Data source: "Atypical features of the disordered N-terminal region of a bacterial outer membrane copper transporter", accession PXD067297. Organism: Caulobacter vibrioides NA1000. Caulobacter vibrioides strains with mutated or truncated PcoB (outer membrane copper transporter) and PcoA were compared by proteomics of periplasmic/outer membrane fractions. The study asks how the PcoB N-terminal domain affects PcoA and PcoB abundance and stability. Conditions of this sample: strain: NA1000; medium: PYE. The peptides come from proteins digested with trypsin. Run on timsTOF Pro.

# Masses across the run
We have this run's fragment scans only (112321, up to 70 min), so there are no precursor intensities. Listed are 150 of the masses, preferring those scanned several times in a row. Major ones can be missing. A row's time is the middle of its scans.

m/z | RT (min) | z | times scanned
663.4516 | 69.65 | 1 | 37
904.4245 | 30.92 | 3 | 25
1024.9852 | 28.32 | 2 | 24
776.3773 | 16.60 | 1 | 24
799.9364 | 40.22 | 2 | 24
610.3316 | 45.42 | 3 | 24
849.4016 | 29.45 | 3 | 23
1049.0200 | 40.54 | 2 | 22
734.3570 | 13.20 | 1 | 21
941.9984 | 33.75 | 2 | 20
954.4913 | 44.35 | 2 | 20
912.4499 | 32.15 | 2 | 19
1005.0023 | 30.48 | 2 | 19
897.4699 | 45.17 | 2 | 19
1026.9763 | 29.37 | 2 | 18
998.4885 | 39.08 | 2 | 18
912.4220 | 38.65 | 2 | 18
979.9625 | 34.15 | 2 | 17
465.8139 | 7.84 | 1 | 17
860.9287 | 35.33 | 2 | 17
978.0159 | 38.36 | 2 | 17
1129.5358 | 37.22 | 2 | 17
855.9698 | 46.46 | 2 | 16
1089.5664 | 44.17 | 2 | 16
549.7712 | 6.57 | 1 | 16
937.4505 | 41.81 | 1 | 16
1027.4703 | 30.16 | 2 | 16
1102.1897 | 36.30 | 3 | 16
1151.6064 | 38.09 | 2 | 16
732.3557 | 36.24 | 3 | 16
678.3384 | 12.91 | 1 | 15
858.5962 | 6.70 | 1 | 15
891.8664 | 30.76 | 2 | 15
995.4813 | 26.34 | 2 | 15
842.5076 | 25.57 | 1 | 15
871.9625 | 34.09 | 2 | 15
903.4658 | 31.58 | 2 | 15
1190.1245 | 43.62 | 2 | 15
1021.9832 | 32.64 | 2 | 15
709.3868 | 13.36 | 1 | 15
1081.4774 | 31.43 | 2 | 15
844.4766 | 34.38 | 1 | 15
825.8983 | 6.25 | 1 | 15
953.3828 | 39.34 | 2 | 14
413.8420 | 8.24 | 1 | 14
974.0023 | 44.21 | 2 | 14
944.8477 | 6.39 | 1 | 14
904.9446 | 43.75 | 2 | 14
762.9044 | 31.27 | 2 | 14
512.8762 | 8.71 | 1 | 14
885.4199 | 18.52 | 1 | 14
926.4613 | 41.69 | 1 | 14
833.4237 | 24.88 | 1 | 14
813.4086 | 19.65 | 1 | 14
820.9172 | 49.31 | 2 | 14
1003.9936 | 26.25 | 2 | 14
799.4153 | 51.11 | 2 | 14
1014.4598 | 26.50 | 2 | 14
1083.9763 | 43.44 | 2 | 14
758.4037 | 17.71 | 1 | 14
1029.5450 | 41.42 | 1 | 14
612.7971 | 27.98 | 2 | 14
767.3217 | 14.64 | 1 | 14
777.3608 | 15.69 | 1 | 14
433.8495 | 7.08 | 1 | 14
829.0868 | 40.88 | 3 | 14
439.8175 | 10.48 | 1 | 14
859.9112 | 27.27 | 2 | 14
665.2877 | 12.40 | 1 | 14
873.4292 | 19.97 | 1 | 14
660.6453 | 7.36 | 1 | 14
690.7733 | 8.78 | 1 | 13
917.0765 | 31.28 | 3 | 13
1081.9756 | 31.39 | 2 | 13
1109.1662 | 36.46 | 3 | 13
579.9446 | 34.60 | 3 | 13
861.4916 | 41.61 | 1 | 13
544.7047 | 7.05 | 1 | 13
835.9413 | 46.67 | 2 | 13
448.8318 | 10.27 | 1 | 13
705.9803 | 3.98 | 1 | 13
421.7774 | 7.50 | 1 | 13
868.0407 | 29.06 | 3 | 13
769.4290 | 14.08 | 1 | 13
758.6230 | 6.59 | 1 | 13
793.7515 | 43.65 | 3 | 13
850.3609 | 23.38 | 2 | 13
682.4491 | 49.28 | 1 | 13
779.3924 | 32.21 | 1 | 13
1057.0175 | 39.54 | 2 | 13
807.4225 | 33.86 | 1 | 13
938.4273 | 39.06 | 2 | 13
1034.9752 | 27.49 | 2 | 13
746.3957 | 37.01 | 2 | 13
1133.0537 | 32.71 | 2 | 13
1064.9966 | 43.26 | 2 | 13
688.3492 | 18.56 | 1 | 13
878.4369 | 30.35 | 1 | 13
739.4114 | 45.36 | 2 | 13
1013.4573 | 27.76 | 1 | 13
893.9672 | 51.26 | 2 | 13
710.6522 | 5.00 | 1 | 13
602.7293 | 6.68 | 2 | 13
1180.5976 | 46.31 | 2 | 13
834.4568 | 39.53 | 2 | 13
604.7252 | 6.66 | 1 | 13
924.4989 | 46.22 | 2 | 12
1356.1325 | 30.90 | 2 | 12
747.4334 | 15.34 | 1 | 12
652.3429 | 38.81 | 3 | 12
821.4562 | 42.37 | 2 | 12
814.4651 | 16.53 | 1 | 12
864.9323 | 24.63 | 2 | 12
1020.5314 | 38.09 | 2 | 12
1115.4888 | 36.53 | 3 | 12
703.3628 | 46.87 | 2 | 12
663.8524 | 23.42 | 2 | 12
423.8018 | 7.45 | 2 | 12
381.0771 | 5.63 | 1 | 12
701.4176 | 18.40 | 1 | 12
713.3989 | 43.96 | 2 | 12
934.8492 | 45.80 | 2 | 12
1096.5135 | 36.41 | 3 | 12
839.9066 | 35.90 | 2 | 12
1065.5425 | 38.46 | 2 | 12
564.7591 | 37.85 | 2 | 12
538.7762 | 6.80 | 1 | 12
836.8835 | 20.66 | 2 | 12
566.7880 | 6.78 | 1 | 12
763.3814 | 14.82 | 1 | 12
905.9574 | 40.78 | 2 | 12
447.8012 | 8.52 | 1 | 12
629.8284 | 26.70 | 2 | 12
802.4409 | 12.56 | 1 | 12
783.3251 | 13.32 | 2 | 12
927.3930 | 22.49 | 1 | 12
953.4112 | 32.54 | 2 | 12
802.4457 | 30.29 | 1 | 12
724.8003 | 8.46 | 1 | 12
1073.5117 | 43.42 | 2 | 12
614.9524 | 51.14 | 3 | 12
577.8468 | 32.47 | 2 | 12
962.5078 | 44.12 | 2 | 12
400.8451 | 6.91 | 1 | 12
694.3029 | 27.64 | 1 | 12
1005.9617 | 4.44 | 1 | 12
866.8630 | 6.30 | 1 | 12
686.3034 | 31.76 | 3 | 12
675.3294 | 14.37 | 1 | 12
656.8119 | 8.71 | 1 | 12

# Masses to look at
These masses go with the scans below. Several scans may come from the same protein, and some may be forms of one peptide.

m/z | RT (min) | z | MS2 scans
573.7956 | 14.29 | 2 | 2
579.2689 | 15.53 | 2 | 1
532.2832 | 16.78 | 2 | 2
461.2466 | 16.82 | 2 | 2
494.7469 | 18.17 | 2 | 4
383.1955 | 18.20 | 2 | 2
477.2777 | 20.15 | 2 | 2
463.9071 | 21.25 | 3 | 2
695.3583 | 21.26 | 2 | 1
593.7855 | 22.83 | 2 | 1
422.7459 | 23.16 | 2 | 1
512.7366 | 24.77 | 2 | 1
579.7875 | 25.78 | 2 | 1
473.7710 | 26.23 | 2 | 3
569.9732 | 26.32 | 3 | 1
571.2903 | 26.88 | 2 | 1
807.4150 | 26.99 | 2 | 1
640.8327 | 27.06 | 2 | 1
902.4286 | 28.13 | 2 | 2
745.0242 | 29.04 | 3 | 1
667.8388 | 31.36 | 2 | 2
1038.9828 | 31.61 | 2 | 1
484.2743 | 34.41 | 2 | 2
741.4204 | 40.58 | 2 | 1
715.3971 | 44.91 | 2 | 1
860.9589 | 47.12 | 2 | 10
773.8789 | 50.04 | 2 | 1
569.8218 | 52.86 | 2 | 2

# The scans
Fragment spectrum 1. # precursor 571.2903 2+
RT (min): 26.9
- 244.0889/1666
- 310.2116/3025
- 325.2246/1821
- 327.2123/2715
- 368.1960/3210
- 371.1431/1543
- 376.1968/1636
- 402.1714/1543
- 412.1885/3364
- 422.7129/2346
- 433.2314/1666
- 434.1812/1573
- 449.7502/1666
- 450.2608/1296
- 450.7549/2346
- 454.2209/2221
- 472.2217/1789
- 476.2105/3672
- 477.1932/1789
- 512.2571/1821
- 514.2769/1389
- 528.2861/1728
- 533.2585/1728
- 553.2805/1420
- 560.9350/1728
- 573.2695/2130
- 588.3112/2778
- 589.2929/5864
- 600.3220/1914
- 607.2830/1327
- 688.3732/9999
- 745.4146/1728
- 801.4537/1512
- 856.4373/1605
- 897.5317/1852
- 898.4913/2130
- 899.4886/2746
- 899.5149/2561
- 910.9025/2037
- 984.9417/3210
Sequences that fit: {"NEPLVLN[+0.9840]GER": "90%"}
Protein: Aminopeptidase N (pepN, P37893)
Fragment annotation:
- y4, 476.2105
- y5, 589.2929
- y6, 688.3732
- y7, 801.4537
- y8, 898.4913
- y8++, 449.7502
- y9++, 514.2769
- b2, 244.0889
- b4, 454.2209
- PLV internal, 310.2116

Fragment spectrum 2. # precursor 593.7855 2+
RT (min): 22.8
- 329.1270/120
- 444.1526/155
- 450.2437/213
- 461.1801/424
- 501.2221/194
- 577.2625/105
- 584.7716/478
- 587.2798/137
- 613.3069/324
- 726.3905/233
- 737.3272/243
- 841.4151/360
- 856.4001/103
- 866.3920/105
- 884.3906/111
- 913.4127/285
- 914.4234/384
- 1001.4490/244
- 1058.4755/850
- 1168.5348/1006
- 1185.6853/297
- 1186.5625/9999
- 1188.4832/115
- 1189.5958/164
Sequences that fit: {"KGC[+57.0215]DLYFQR": "99%"}
Protein: Aminopeptidase N (pepN, P37893)
Fragment annotation:
- y3, 450.2437
- y4, 613.3069
- y5, 726.3905
- y6, 841.4151
- y7, 1001.4490
- y7++, 501.2221
- y8, 1058.4755
- b4, 461.1801
- b6, 737.3272
- b7, 884.3906
- b3-NH3, 329.1270
- b4-NH3, 444.1526
- b7-H2O, 866.3920
- a7, 856.4001
- p, 1186.5625

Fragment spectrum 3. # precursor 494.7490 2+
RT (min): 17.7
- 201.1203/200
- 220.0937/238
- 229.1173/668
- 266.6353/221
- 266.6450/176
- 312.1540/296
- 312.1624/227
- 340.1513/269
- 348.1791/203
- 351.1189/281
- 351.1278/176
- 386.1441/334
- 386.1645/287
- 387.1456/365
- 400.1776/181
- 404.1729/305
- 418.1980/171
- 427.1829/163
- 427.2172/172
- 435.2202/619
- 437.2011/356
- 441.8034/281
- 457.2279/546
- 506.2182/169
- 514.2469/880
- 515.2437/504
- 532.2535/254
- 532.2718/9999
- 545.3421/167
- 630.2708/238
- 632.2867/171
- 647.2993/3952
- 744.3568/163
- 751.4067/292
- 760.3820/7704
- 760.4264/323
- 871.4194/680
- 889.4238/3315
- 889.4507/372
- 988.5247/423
Sequences that fit: {"VEIDPSSNK": "99%"}
Protein: Aminopeptidase N (pepN, P37893)
Fragment annotation:
- y4, 435.2202
- y5, 532.2718
- y6, 647.2993
- y7, 760.3820
- y8, 889.4238
- b2, 229.1173
- b4, 457.2279
- y5-NH3, 515.2437
- y6-NH3, 630.2708
- y8-H2O, 871.4194
- a2, 201.1203
- PSSN internal, 386.1645

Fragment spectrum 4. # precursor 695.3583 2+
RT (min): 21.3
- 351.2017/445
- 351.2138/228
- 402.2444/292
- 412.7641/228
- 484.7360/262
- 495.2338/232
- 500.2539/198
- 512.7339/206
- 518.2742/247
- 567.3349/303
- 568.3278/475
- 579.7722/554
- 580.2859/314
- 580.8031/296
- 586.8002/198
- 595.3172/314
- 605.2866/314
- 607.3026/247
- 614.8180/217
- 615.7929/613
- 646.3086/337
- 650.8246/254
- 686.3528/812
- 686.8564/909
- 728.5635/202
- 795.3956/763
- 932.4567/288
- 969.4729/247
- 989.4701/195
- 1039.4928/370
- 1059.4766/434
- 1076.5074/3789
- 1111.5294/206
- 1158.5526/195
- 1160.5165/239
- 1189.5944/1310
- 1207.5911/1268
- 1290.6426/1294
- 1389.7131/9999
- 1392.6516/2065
Sequences that fit: {"VTISGHTSANAFGK": "99%"}
Protein: Chemotaxis motB protein (CCNA_01644, A0A0H3C8L1)
Fragment annotation:
- y3, 351.2017
- y8, 795.3956
- y9, 932.4567
- y10, 989.4701
- y10++, 495.2338
- y11, 1076.5074
- y12, 1189.5944
- y13, 1290.6426
- b6, 595.3172
- b10++, 484.7360
- y11-NH3, 1059.4766
- p-H2O++, 686.3528
- p, 1389.7131
- p-H2O++ isotope, 686.8564

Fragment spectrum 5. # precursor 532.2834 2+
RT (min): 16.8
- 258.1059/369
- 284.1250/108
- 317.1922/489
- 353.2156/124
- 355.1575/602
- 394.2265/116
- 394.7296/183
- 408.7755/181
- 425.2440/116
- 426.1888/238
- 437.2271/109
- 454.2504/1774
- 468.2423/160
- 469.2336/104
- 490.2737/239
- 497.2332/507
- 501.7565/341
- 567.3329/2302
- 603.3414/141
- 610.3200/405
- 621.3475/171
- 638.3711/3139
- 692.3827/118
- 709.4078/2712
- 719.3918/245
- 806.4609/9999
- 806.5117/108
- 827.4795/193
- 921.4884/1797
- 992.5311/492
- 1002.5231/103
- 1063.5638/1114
Sequences that fit: {"AADPAALHAAR": "99%"}
Protein: Aminopeptidase N (pepN, P37893)
Fragment annotation:
- y3, 317.1922
- y4, 454.2504
- y5, 567.3329
- y6, 638.3711
- y7, 709.4078
- y8, 806.4609
- y9, 921.4884
- y10, 992.5311
- b3, 258.1059
- b4, 355.1575
- b6, 497.2332
- b7, 610.3200
- y4-NH3, 437.2271
- y6-NH3, 621.3475
- y7-NH3, 692.3827
- p, 1063.5638
- ADP internal, 284.1250
- PAAL internal, 353.2156
- PAALH internal, 490.2737

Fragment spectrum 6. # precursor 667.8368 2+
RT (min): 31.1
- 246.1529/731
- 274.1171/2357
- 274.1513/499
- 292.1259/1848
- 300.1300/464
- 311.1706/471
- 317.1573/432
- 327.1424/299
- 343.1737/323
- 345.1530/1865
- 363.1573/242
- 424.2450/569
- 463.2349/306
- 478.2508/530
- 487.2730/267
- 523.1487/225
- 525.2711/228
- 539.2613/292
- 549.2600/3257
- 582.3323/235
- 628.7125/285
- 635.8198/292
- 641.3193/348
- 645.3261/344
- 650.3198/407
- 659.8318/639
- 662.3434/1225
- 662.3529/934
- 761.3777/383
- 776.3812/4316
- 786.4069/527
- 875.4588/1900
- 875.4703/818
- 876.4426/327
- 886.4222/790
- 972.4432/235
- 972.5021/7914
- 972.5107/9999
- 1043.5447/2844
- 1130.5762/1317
Sequences that fit: {"GFSAPVNLSTDAR": "99%"}
Protein: Aminopeptidase N (pepN, P37893)
Fragment annotation:
- y2, 246.1529
- y5, 549.2600
- y6, 662.3434
- y7, 776.3812
- y8, 875.4588
- y9, 972.5107
- y10, 1043.5447
- y11, 1130.5762
- b3, 292.1259
- b4, 363.1573
- b8, 786.4069
- y3-H2O, 343.1737
- y6-NH3, 645.3261
- y9-NH3++, 478.2508
- b3-H2O, 274.1171
- b4-H2O, 345.1530
- PVN internal, 311.1706

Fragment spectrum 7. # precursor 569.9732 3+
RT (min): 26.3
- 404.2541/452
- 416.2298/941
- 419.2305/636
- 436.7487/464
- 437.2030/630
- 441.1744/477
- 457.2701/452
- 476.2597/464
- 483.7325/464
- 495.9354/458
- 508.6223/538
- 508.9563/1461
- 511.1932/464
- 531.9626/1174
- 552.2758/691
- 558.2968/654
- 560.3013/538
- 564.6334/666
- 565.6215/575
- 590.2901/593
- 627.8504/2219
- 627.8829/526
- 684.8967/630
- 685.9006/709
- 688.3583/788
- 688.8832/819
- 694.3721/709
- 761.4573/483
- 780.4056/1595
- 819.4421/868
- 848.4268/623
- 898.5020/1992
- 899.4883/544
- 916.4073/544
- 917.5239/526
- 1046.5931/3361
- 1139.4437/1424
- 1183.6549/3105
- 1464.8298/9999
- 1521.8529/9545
Sequences that fit: {"DAGPLAHPVRPSSYLK": "90%"}
Protein: Aminopeptidase N (pepN, P37893)
Fragment annotation:
- y6, 694.3721
- y9, 1046.5931
- y10, 1183.6549
- y11++, 627.8504
- y13, 1464.8298
- y14, 1521.8529

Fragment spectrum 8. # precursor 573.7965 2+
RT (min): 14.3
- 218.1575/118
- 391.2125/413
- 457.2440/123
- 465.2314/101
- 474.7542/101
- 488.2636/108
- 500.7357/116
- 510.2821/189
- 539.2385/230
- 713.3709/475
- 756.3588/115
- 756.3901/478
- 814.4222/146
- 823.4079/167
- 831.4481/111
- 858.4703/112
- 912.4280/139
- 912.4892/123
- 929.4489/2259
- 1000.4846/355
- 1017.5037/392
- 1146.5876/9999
Sequences that fit: {"AYRPPQTDAK": "99%"}
Protein: Acetyl esterase (CCNA_00810, A0A0H3C6L6)
Fragment annotation:
- y7, 756.3901
- y8, 912.4892
- b3, 391.2125
- b4, 488.2636
- b6, 713.3709
- b7, 814.4222
- b8, 929.4489
- b8++, 465.2314
- b9, 1000.4846
- b8-NH3, 912.4280
- p, 1146.5876

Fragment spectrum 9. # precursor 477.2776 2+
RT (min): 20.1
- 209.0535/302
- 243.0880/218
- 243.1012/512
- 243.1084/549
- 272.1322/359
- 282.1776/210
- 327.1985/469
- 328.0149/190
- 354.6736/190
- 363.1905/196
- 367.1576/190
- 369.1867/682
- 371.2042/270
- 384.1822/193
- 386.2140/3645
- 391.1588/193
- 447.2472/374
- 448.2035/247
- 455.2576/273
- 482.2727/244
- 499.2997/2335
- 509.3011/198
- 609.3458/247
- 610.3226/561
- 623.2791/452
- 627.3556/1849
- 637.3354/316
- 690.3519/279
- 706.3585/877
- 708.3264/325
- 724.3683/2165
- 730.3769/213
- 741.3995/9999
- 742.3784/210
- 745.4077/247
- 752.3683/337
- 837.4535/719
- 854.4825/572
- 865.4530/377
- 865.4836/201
Sequences that fit: {"VINQLPNR": "99%"}
Protein: Chemotaxis motB protein (CCNA_01644, A0A0H3C8L1)
Fragment annotation:
- y3, 386.2140
- y4, 499.2997
- y5, 627.3556
- y6, 741.3995
- y6++, 371.2042
- y7, 854.4825
- b3, 327.1985
- b4, 455.2576
- y2-NH3, 272.1322
- y3-NH3, 369.1867
- y4-NH3, 482.2727
- y5-NH3, 610.3226
- y6-NH3, 724.3683
- y7-NH3, 837.4535
- NQ internal, 243.1084

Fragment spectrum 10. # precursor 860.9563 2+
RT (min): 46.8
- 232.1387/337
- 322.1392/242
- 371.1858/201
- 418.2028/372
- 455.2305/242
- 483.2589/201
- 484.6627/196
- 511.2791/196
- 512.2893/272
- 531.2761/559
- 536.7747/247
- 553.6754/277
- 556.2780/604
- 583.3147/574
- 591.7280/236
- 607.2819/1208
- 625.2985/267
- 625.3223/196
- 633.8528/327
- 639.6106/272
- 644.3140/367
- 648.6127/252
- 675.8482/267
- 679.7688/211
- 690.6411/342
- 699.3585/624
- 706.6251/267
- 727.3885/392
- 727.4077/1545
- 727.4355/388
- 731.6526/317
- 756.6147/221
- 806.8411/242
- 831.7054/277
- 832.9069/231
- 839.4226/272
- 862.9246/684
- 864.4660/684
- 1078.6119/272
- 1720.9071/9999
Sequences that fit: {"[-17.0265]-QVLMTSITHPVIADGR": "99%"}
Protein: Methyl-accepting chemotaxis protein (CCNA_02935, A0A0H3CDH1)
Fragment annotation:
- y2, 232.1387
- y4, 418.2028
- y7, 727.4077
- y8, 864.4660
- y9++, 483.2589
- y10, 1078.6119
- y11++, 583.3147
- y13++, 699.3585
- b4, 455.2305
- b5, 556.2780
- y12-NH3++, 625.3223
- b6-H2O, 625.2985
- b8-H2O, 839.4226
- p, 1720.9071

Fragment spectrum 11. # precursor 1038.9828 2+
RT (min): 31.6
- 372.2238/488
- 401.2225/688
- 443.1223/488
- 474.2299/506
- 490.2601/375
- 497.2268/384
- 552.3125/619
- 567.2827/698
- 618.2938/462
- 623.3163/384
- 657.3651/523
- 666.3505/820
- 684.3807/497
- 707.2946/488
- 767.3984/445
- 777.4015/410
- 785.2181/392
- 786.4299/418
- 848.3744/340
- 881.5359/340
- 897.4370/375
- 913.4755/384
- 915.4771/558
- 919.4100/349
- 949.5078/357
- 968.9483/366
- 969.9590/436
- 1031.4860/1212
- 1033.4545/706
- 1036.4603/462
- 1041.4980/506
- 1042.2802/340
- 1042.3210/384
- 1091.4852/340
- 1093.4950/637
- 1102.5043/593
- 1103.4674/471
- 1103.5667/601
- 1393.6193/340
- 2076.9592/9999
Sequences that fit: {"AAGSLNAVTGAMGGAAADADETR": "60%"}
Protein: Methyl-accepting chemotaxis protein (CCNA_02935, A0A0H3CDH1), if the peptide is right
Fragment annotation:
- y8, 848.3744
- y9, 919.4100
- y11, 1033.4545
- b11, 913.4755
- b7-H2O, 567.2827
- b8-H2O, 666.3505
- b9-H2O, 767.3984
- p, 2076.9592

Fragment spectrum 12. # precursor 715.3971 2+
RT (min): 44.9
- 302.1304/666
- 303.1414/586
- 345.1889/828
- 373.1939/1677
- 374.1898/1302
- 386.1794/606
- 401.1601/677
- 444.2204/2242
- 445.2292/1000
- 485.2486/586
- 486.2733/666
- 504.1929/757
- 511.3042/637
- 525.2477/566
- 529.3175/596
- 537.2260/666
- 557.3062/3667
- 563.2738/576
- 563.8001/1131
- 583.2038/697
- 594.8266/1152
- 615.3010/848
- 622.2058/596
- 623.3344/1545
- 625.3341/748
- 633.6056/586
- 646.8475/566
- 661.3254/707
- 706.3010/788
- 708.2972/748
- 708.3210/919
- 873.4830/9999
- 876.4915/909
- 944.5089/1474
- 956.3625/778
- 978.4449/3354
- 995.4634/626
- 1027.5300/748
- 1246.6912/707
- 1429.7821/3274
Sequences that fit: {"IAGPFAPVYEPLR": "90%"}
Protein: Methyl-accepting chemotaxis protein (CCNA_02935, A0A0H3CDH1)
Fragment annotation:
- y7, 873.4830
- y8, 944.5089
- y10++, 594.8266
- y11++, 623.3344
- b5, 486.2733
- b6, 557.3062
- b10-H2O, 1027.5300
- p, 1429.7821

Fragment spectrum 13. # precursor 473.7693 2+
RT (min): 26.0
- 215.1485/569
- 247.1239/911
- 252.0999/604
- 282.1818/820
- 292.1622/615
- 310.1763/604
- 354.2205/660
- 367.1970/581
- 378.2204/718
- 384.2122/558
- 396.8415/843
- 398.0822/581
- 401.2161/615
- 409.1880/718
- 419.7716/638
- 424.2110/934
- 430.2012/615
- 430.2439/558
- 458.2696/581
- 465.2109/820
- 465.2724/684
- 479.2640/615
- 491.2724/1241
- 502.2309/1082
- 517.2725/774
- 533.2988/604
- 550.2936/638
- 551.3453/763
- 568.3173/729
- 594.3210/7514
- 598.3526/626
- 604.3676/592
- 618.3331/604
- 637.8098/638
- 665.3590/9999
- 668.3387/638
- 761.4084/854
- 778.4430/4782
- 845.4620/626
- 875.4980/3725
Sequences that fit: unassigned

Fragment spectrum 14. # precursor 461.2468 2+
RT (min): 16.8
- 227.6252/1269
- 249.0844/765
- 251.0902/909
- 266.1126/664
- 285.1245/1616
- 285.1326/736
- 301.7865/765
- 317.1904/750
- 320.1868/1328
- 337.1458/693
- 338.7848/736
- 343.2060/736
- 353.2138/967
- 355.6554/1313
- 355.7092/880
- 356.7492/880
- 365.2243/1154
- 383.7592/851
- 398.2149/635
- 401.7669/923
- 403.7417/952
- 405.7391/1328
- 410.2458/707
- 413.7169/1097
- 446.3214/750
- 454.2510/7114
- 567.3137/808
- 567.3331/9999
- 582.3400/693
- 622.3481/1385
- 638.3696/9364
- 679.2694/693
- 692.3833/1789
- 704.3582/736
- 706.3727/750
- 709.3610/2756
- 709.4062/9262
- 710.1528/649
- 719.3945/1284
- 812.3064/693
Compared with scan 5, the neutral mass is about 142.07 Da lighter. The peaks in common include scan 5's y3, y4, y5, y6 and y7.
Sequences that fit: {"DPAALHAAR": "99%"}
Protein: Aminopeptidase N (pepN, P37893)
Fragment annotation:
- y3, 317.1904
- y4, 454.2510
- y4++, 227.6252
- y5, 567.3331
- y6, 638.3696
- y7, 709.4062
- y7-NH3, 692.3833
- b3-H2O, 266.1126
- b4-H2O, 337.1458
- PAAL internal, 353.2138

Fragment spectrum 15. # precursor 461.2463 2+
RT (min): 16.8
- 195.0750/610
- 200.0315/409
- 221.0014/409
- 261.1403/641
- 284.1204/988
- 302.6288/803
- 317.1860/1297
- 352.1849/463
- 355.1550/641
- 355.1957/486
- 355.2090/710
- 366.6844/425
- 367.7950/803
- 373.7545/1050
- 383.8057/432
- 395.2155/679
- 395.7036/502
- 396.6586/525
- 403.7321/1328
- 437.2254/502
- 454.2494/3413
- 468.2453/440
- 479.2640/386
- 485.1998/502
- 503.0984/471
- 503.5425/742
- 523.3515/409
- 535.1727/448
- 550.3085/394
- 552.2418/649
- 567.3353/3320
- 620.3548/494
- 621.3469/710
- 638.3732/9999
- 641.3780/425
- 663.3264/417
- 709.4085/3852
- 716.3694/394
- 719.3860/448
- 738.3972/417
Same precursor as scan 14 and at about the same time. The peaks in common include that scan's y4, y5, y6 and y7.
Sequences that fit: {"DPAALHAAR": "99%"}
Protein: Aminopeptidase N (pepN, P37893)
Fragment annotation:
- y4, 454.2494
- y5, 567.3353
- y6, 638.3732
- y7, 709.4085
- y7++, 355.2090
- y8++, 403.7321
- b3, 284.1204
- b4, 355.1550
- b5, 468.2453
- y4-NH3, 437.2254
- y5-NH3, 550.3085
- y6-NH3, 621.3469
- y8-NH3++, 395.2155
- b2-H2O, 195.0750

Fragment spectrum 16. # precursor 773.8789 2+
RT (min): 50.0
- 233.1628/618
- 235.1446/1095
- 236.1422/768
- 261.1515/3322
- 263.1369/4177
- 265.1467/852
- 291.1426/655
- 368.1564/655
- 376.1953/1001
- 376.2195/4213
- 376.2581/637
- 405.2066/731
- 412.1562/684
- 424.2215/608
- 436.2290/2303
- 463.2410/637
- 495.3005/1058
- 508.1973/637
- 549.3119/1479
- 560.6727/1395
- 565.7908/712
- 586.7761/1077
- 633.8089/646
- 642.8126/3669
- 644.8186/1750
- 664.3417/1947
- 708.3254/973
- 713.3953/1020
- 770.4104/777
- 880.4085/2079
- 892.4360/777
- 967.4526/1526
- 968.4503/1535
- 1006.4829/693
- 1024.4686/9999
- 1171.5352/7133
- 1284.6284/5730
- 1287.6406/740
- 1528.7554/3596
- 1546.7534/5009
Sequences that fit: {"YVLFGSDTDLFNR": "99%"}
Protein: Aminopeptidase N (pepN, P37893)
Fragment annotation:
- y3, 436.2290
- y4, 549.3119
- y5, 664.3417
- y7, 880.4085
- y8, 967.4526
- y9, 1024.4686
- y10, 1171.5352
- y11, 1284.6284
- y11++, 642.8126
- b2, 263.1369
- b3, 376.2195
- y11-H2O++, 633.8089
- a2, 235.1446
- p, 1546.7534
- y8 isotope, 968.4503

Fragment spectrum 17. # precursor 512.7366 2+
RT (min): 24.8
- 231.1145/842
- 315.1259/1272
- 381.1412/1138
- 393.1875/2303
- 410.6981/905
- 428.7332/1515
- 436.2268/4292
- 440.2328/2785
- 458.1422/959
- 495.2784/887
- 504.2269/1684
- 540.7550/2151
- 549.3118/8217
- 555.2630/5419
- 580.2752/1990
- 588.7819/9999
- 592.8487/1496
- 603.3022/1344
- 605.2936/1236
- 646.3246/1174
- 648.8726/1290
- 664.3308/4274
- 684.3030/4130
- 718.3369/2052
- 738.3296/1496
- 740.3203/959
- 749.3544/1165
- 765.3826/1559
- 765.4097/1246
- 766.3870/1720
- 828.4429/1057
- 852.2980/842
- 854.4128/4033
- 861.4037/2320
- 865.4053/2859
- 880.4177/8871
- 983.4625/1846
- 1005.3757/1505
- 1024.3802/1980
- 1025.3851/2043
Compared with scan 16, this peptide measures about 522.28 Da lighter. The peaks in common include scan 16's y3, y4, y5 and y7.
Sequences that fit: {"GSDTDLFNR": "99%"}
Protein: Aminopeptidase N (pepN, P37893)
Fragment annotation:
- y3, 436.2268
- y4, 549.3118
- y5, 664.3308
- y6, 765.3826
- y7, 880.4177
- y5-H2O, 646.3246
- b5-H2O, 458.1422
- p-NH3++, 504.2269

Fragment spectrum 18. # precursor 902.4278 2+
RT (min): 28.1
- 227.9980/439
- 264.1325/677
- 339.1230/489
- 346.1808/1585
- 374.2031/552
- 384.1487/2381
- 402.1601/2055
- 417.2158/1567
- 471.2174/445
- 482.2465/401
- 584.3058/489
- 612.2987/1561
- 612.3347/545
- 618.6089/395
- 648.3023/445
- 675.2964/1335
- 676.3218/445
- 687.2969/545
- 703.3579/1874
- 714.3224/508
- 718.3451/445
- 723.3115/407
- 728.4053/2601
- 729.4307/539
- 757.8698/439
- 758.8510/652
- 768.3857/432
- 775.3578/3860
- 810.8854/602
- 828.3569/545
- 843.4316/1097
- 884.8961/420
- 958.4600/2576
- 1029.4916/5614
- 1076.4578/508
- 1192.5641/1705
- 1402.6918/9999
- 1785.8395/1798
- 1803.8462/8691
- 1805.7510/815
Sequences that fit: {"ANSEPLYADDPTLAGNR": "99%"}
Protein: Chemotaxis motB protein (CCNA_01644, A0A0H3C8L1)
Fragment annotation:
- y3, 346.1808
- y4, 417.2158
- y7, 728.4053
- y8, 843.4316
- y9, 958.4600
- y10, 1029.4916
- y11, 1192.5641
- y13, 1402.6918
- b4, 402.1601
- b6, 612.2987
- b7, 775.3578
- b10, 1076.4578
- y9-NH3++, 471.2174
- y14-NH3++, 757.8698
- b4-H2O, 384.1487
- a6, 584.3058
- p, 1803.8462
- PLYADD internal, 675.2964

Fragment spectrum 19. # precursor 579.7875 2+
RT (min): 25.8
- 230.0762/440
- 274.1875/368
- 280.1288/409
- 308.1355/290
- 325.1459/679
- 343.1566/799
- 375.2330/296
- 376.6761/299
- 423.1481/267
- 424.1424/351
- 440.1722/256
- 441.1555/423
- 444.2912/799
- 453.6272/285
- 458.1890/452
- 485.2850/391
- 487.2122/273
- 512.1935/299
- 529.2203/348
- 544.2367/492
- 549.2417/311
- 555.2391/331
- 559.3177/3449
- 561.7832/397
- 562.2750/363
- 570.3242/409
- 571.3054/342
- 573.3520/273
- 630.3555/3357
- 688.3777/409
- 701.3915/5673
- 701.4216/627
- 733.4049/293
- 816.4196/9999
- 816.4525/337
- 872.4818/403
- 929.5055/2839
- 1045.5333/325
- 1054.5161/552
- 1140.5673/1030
Sequences that fit: {"NDLDAADAVVR": "99%"}
Protein: Methyl-accepting chemotaxis protein (CCNA_02935, A0A0H3CDH1)
Fragment annotation:
- y2, 274.1875
- y4, 444.2912
- y5, 559.3177
- y6, 630.3555
- y7, 701.3915
- y8, 816.4196
- y9, 929.5055
- b2, 230.0762
- b3, 343.1566
- b4, 458.1890
- b5, 529.2203
- b3-H2O, 325.1459
- b4-H2O, 440.1722
- b4-NH3, 441.1555
- b5-NH3, 512.1935

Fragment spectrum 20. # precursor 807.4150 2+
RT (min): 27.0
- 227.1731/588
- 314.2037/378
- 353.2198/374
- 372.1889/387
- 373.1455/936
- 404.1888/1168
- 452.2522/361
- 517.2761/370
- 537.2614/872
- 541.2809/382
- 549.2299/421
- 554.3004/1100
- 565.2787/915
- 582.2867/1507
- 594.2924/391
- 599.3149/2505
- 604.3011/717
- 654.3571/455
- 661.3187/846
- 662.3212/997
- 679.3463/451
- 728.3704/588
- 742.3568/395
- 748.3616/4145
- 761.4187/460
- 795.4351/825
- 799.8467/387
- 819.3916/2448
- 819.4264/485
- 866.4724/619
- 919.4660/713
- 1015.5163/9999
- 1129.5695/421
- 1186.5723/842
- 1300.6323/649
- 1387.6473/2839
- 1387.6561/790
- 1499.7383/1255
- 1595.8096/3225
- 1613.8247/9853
Sequences that fit: {"LLSNGNPVASGSLDGGR": "99%"}
Protein: Aminopeptidase N (pepN, P37893)
Fragment annotation:
- y4, 404.1888
- y5, 517.2761
- y6, 604.3011
- y7, 661.3187
- y8, 748.3616
- y9, 819.3916
- y11, 1015.5163
- y12, 1129.5695
- y12++, 565.2787
- y13, 1186.5723
- y14, 1300.6323
- y15, 1387.6561
- b2, 227.1731
- b3, 314.2037
- b6, 599.3149
- b8, 795.4351
- b9, 866.4724
- y16-NH3++, 742.3568
- b6-NH3, 582.2867
- b7-NH3, 679.3463
- p, 1613.8247
- LSNG internal, 372.1889
- SNGN internal, 373.1455

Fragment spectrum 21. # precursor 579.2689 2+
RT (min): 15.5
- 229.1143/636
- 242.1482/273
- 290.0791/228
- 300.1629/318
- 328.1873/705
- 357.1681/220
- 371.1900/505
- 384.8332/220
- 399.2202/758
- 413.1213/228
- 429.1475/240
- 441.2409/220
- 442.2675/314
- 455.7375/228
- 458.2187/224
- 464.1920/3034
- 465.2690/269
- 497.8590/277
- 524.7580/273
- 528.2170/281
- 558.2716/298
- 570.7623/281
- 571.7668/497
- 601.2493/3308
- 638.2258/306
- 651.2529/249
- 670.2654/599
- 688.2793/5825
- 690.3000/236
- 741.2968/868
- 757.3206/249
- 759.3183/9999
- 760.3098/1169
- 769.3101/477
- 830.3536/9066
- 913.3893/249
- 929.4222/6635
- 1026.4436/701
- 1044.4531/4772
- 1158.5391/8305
Sequences that fit: {"LDVAASHC[+57.0215]ER": "99%"}
Protein: 7,8-dihydroneopterin aldolase (CCNA_00421, A0A0H3C4M3)
Fragment annotation:
- y3, 464.1920
- y4, 601.2493
- y5, 688.2793
- y6, 759.3183
- y7, 830.3536
- y8, 929.4222
- y9, 1044.4531
- b2, 229.1143
- b3, 328.1873
- b4, 399.2202
- y5-H2O, 670.2654
- y6-H2O, 741.2968
- y9-H2O, 1026.4436
- p-NH3++, 570.7623
- VAA internal, 242.1482
- C[+57.0215]E internal, 290.0791

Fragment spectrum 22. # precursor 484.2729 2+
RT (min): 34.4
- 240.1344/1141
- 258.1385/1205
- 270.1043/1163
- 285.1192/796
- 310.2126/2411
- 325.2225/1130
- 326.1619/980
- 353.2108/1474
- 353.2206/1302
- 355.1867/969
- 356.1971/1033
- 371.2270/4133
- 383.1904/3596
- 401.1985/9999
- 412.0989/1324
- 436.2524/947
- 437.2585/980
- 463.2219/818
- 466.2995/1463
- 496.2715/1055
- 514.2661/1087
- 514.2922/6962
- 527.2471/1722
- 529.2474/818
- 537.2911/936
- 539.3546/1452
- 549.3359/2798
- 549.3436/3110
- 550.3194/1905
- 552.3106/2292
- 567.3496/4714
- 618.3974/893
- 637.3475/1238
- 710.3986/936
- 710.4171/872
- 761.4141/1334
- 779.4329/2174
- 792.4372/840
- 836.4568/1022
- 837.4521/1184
Sequences that fit: {"EKPVLPDGL": "99%"}
Protein: Chemotaxis motB protein (CCNA_01644, A0A0H3C8L1)
Fragment annotation:
- y4, 401.1985
- y5, 514.2922
- y7, 710.4171
- b5, 567.3496
- b7, 779.4329
- b8, 836.4568
- y4-H2O, 383.1904
- y5-H2O, 496.2715
- b2-H2O, 240.1344
- b4-H2O, 436.2524
- b5-H2O, 549.3359
- b5-NH3, 550.3194
- b7-H2O, 761.4141
- a5, 539.3546
- PVL internal, 310.2126
- KPV internal, 325.2225

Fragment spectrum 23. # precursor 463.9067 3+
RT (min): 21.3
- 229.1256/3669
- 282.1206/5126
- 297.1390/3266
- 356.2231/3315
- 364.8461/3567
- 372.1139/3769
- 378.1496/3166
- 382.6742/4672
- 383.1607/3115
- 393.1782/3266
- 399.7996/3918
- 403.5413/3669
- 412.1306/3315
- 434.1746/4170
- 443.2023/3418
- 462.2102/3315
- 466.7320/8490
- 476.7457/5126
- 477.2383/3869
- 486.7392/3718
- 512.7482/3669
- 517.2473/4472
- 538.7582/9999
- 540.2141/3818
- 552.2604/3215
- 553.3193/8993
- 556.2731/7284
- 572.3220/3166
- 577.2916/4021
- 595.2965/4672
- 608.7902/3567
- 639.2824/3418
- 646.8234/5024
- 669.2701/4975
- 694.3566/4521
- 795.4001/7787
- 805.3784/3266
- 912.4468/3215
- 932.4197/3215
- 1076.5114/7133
Sequences that fit: {"VTISGHTSANAFGK": "90%"}
Protein: Chemotaxis motB protein (CCNA_01644, A0A0H3C8L1)
Fragment annotation:
- y7, 694.3566
- y8, 795.4001
- y9++, 466.7320
- y11, 1076.5114
- y11++, 538.7582
- y12++, 595.2965
- SGH internal, 282.1206

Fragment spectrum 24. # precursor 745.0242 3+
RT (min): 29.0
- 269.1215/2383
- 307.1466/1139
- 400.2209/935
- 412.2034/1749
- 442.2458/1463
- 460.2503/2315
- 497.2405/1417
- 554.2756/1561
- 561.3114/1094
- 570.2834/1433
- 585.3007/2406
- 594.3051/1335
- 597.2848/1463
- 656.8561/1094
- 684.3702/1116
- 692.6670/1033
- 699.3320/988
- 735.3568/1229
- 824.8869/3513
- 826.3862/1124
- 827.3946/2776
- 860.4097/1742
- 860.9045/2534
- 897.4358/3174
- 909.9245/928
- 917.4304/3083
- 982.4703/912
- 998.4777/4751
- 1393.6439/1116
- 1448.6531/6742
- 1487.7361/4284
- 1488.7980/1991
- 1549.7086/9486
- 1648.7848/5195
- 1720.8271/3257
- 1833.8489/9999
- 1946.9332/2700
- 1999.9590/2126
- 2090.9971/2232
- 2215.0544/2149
Sequences that fit: {"AAGSLNAVTGAMGGAAADADETRR": "90%"}
Protein: Methyl-accepting chemotaxis protein (CCNA_02935, A0A0H3CDH1)
Fragment annotation:
- y4, 561.3114
- y15, 1448.6531
- y16, 1549.7086
- y17, 1648.7848
- y17++, 824.8869
- y18++, 860.4097
- y19, 1833.8489
- y19++, 917.4304
- y20, 1946.9332
- y22, 2090.9971
- b5, 400.2209
- b7, 585.3007
- b8, 684.3702
- b4-H2O, 269.1215
- b6-NH3, 497.2405
- y18++ isotope, 860.9045

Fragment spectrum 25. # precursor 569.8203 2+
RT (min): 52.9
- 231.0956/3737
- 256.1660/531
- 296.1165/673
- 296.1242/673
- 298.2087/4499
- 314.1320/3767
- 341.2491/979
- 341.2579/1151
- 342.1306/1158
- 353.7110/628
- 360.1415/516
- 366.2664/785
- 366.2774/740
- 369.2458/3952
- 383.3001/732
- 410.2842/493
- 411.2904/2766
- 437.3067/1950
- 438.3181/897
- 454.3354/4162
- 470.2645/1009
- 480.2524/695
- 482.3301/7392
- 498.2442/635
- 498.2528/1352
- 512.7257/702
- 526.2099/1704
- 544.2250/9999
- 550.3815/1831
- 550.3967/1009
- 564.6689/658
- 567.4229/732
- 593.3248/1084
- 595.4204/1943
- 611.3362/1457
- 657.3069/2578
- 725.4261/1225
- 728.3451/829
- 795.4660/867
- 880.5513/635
Sequences that fit: {"ALLLALPSEPD": "99%"}
Protein: Aminopeptidase N (pepN, P37893)
Fragment annotation:
- y2, 231.0956
- y3, 360.1415
- y5, 544.2250
- y6, 657.3069
- y7, 728.3451
- b3, 298.2087
- b4, 411.2904
- b5, 482.3301
- b6, 595.4204
- y3-H2O, 342.1306
- y5-H2O, 526.2099
- a4, 383.3001
- a5, 454.3354
- a6, 567.4229
- PSE-H2O internal, 296.1242
- PSE internal, 314.1320

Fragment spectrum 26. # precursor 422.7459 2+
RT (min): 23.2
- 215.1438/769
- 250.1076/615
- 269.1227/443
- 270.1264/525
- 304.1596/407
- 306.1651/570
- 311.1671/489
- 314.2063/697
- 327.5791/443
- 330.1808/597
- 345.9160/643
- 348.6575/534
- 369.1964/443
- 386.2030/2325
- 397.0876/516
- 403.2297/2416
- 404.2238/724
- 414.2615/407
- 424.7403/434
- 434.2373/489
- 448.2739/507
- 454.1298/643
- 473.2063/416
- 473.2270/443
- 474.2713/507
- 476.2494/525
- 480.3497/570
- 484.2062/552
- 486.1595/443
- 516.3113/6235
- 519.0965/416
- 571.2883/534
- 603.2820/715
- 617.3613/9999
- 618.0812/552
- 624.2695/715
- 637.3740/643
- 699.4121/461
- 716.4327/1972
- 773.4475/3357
Sequences that fit: {"AGVTLVER": "99%"}
Protein: Methyl-accepting chemotaxis protein (CCNA_02935, A0A0H3CDH1)
Fragment annotation:
- y2, 304.1596
- y3, 403.2297
- y4, 516.3113
- y5, 617.3613
- y6, 716.4327
- y7, 773.4475
- y3-NH3, 386.2030
- y6-NH3, 699.4121
- b4-H2O, 311.1671
- VTL internal, 314.2063

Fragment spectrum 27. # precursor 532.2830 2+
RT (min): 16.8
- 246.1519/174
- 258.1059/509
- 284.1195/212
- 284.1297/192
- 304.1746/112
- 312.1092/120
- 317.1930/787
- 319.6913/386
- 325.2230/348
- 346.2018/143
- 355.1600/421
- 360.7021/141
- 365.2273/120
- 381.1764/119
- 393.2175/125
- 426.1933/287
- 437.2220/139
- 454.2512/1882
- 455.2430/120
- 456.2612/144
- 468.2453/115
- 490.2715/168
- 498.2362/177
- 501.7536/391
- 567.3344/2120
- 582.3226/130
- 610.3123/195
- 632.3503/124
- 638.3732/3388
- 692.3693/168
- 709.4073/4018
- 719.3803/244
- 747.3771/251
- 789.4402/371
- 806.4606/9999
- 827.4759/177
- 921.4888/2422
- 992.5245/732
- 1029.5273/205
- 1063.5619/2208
The same precursor as scan 5 and at about the same time. The peaks in common include that scan's y3, y4, y5, y6, y7, y8, y9 and y10.
Sequences that fit: {"AADPAALHAAR": "99%"}
Protein: Aminopeptidase N (pepN, P37893)
Fragment annotation:
- y2, 246.1519
- y3, 317.1930
- y4, 454.2512
- y5, 567.3344
- y6, 638.3732
- y6++, 319.6913
- y7, 709.4073
- y8, 806.4606
- y9, 921.4888
- y10, 992.5245
- b3, 258.1059
- b4, 355.1600
- b5, 426.1933
- b7, 610.3123
- b8, 747.3771
- y4-NH3, 437.2220
- y8-NH3, 789.4402
- a7, 582.3226
- a8, 719.3803
- p, 1063.5619

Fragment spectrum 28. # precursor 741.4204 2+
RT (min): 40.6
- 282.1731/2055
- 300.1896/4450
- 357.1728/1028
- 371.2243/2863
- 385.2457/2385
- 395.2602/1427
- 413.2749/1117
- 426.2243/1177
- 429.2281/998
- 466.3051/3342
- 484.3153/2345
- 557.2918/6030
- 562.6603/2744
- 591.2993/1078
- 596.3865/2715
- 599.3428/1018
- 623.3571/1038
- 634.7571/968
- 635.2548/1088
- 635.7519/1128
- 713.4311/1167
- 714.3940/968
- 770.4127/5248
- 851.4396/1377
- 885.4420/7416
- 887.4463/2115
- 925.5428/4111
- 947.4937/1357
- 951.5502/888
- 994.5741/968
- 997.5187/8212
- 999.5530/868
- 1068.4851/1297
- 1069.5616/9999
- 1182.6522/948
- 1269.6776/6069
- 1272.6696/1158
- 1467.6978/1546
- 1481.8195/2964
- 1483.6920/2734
Sequences that fit: {"LVSIAIDGRPLAAGE": "99%"}
Protein: Aminopeptidase N (pepN, P37893)
Fragment annotation:
- y6, 557.2918
- y8, 770.4127
- y9, 885.4420
- y11, 1069.5616
- y12, 1182.6522
- y13, 1269.6776
- b3, 300.1896
- b4, 413.2749
- b5, 484.3153
- b9, 925.5428
- b4-H2O, 395.2602
- b5-H2O, 466.3051
- p, 1481.8195
- SIAI internal, 385.2457

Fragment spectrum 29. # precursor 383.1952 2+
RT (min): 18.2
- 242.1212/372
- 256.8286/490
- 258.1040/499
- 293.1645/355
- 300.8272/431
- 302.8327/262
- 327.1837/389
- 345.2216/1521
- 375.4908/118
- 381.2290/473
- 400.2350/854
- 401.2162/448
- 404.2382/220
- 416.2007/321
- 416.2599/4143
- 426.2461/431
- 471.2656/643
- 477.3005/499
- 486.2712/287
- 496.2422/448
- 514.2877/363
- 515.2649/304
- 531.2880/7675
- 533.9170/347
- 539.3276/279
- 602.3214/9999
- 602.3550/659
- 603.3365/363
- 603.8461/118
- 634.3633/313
Sequences that fit: {"YADALGR": "99%"}
Protein: Aminopeptidase N (pepN, P37893)
Fragment annotation:
- y3, 345.2216
- y4, 416.2599
- y5, 531.2880
- y6, 602.3214

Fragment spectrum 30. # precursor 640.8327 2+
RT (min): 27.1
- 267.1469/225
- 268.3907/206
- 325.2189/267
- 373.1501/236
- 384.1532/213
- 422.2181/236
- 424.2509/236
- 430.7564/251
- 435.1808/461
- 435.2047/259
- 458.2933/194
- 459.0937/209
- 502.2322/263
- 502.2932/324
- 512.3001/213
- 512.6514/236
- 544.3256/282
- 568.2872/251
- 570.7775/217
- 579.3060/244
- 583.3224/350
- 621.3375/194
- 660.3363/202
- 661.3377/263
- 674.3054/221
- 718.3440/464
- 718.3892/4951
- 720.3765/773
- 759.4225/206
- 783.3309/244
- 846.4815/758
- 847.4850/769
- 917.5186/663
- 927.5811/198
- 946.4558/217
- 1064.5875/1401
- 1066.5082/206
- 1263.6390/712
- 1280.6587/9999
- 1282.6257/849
Sequences that fit: {"DTFAKPVFAER": "99%"}
Protein: Conserved hypothetical secreted protein (CCNA_03780, A0A0H3CD68)
Fragment annotation:
- y5, 621.3375
- y6, 718.3892
- y7, 846.4815
- y8, 917.5186
- y9, 1064.5875
- y10++, 583.3224
- b6, 660.3363
- p, 1280.6587
- y7 isotope, 847.4850

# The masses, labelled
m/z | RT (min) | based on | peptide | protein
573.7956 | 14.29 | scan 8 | AYRPPQTDAK | Acetyl esterase (A0A0H3C6L6)
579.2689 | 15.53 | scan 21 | LDVAASHC[+57.0215]ER | 7,8-dihydroneopterin aldolase (A0A0H3C4M3)
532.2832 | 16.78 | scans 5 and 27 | AADPAALHAAR | pepN
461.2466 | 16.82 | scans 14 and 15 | DPAALHAAR | pepN
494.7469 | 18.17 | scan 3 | VEIDPSSNK | pepN
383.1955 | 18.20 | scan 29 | YADALGR | pepN
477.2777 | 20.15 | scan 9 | VINQLPNR | Chemotaxis motB protein (A0A0H3C8L1)
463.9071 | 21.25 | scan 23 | VTISGHTSANAFGK | Chemotaxis motB protein (A0A0H3C8L1)
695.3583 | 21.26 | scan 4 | VTISGHTSANAFGK | Chemotaxis motB protein (A0A0H3C8L1)
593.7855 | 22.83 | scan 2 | KGC[+57.0215]DLYFQR | pepN
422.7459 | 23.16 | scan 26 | AGVTLVER | Methyl-accepting chemotaxis protein (A0A0H3CDH1)
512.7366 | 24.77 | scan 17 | GSDTDLFNR | pepN
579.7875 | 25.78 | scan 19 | NDLDAADAVVR | Methyl-accepting chemotaxis protein (A0A0H3CDH1)
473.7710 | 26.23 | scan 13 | not assigned | -
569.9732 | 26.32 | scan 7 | DAGPLAHPVRPSSYLK | pepN
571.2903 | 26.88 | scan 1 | NEPLVLN[+0.9840]GER | pepN
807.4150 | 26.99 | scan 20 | LLSNGNPVASGSLDGGR | pepN
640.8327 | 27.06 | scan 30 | DTFAKPVFAER | Conserved hypothetical secreted protein (A0A0H3CD68)
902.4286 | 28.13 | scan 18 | ANSEPLYADDPTLAGNR | Chemotaxis motB protein (A0A0H3C8L1)
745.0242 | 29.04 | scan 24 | AAGSLNAVTGAMGGAAADADETRR | Methyl-accepting chemotaxis protein (A0A0H3CDH1)
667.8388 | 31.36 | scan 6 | GFSAPVNLSTDAR | pepN
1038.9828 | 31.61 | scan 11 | AAGSLNAVTGAMGGAAADADETR (uncertain) | Methyl-accepting chemotaxis protein (A0A0H3CDH1), if the peptide is right
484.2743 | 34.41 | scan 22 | EKPVLPDGL | Chemotaxis motB protein (A0A0H3C8L1)
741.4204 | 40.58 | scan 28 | LVSIAIDGRPLAAGE | pepN
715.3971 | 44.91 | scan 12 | IAGPFAPVYEPLR | Methyl-accepting chemotaxis protein (A0A0H3CDH1)
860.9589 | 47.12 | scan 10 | [-17.0265]-QVLMTSITHPVIADGR | Methyl-accepting chemotaxis protein (A0A0H3CDH1)
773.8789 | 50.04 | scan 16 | YVLFGSDTDLFNR | pepN
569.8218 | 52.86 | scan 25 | ALLLALPSEPD | pepN

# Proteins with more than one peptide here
- Scans 1, 2, 3, 5, 6, 7, 14, 15, 16, 17, 20, 25, 27, 28 and 29: 13 peptides of Aminopeptidase N (pepN, P37893). These scans cover residues 50-59, 62-76, 99-107, 157-173, 358-373, 404-412, 530-542, 547-559, 587-593, 606-616 and 623-633 of its 863 residues.
- Scans 4, 9, 18, 22 and 23: 4 peptides of Chemotaxis motB protein (CCNA_01644, A0A0H3C8L1). These scans cover residues 207-228, 265-281 and 290-298 of its 298 residues.
- Scans 10, 12, 19, 24 and 26: 5 peptides of Methyl-accepting chemotaxis protein (CCNA_02935, A0A0H3CDH1). These scans cover residues 64-74, 193-208, 452-464, 516-539 and 641-648 of its 737 residues. Scan 11 may belong here too.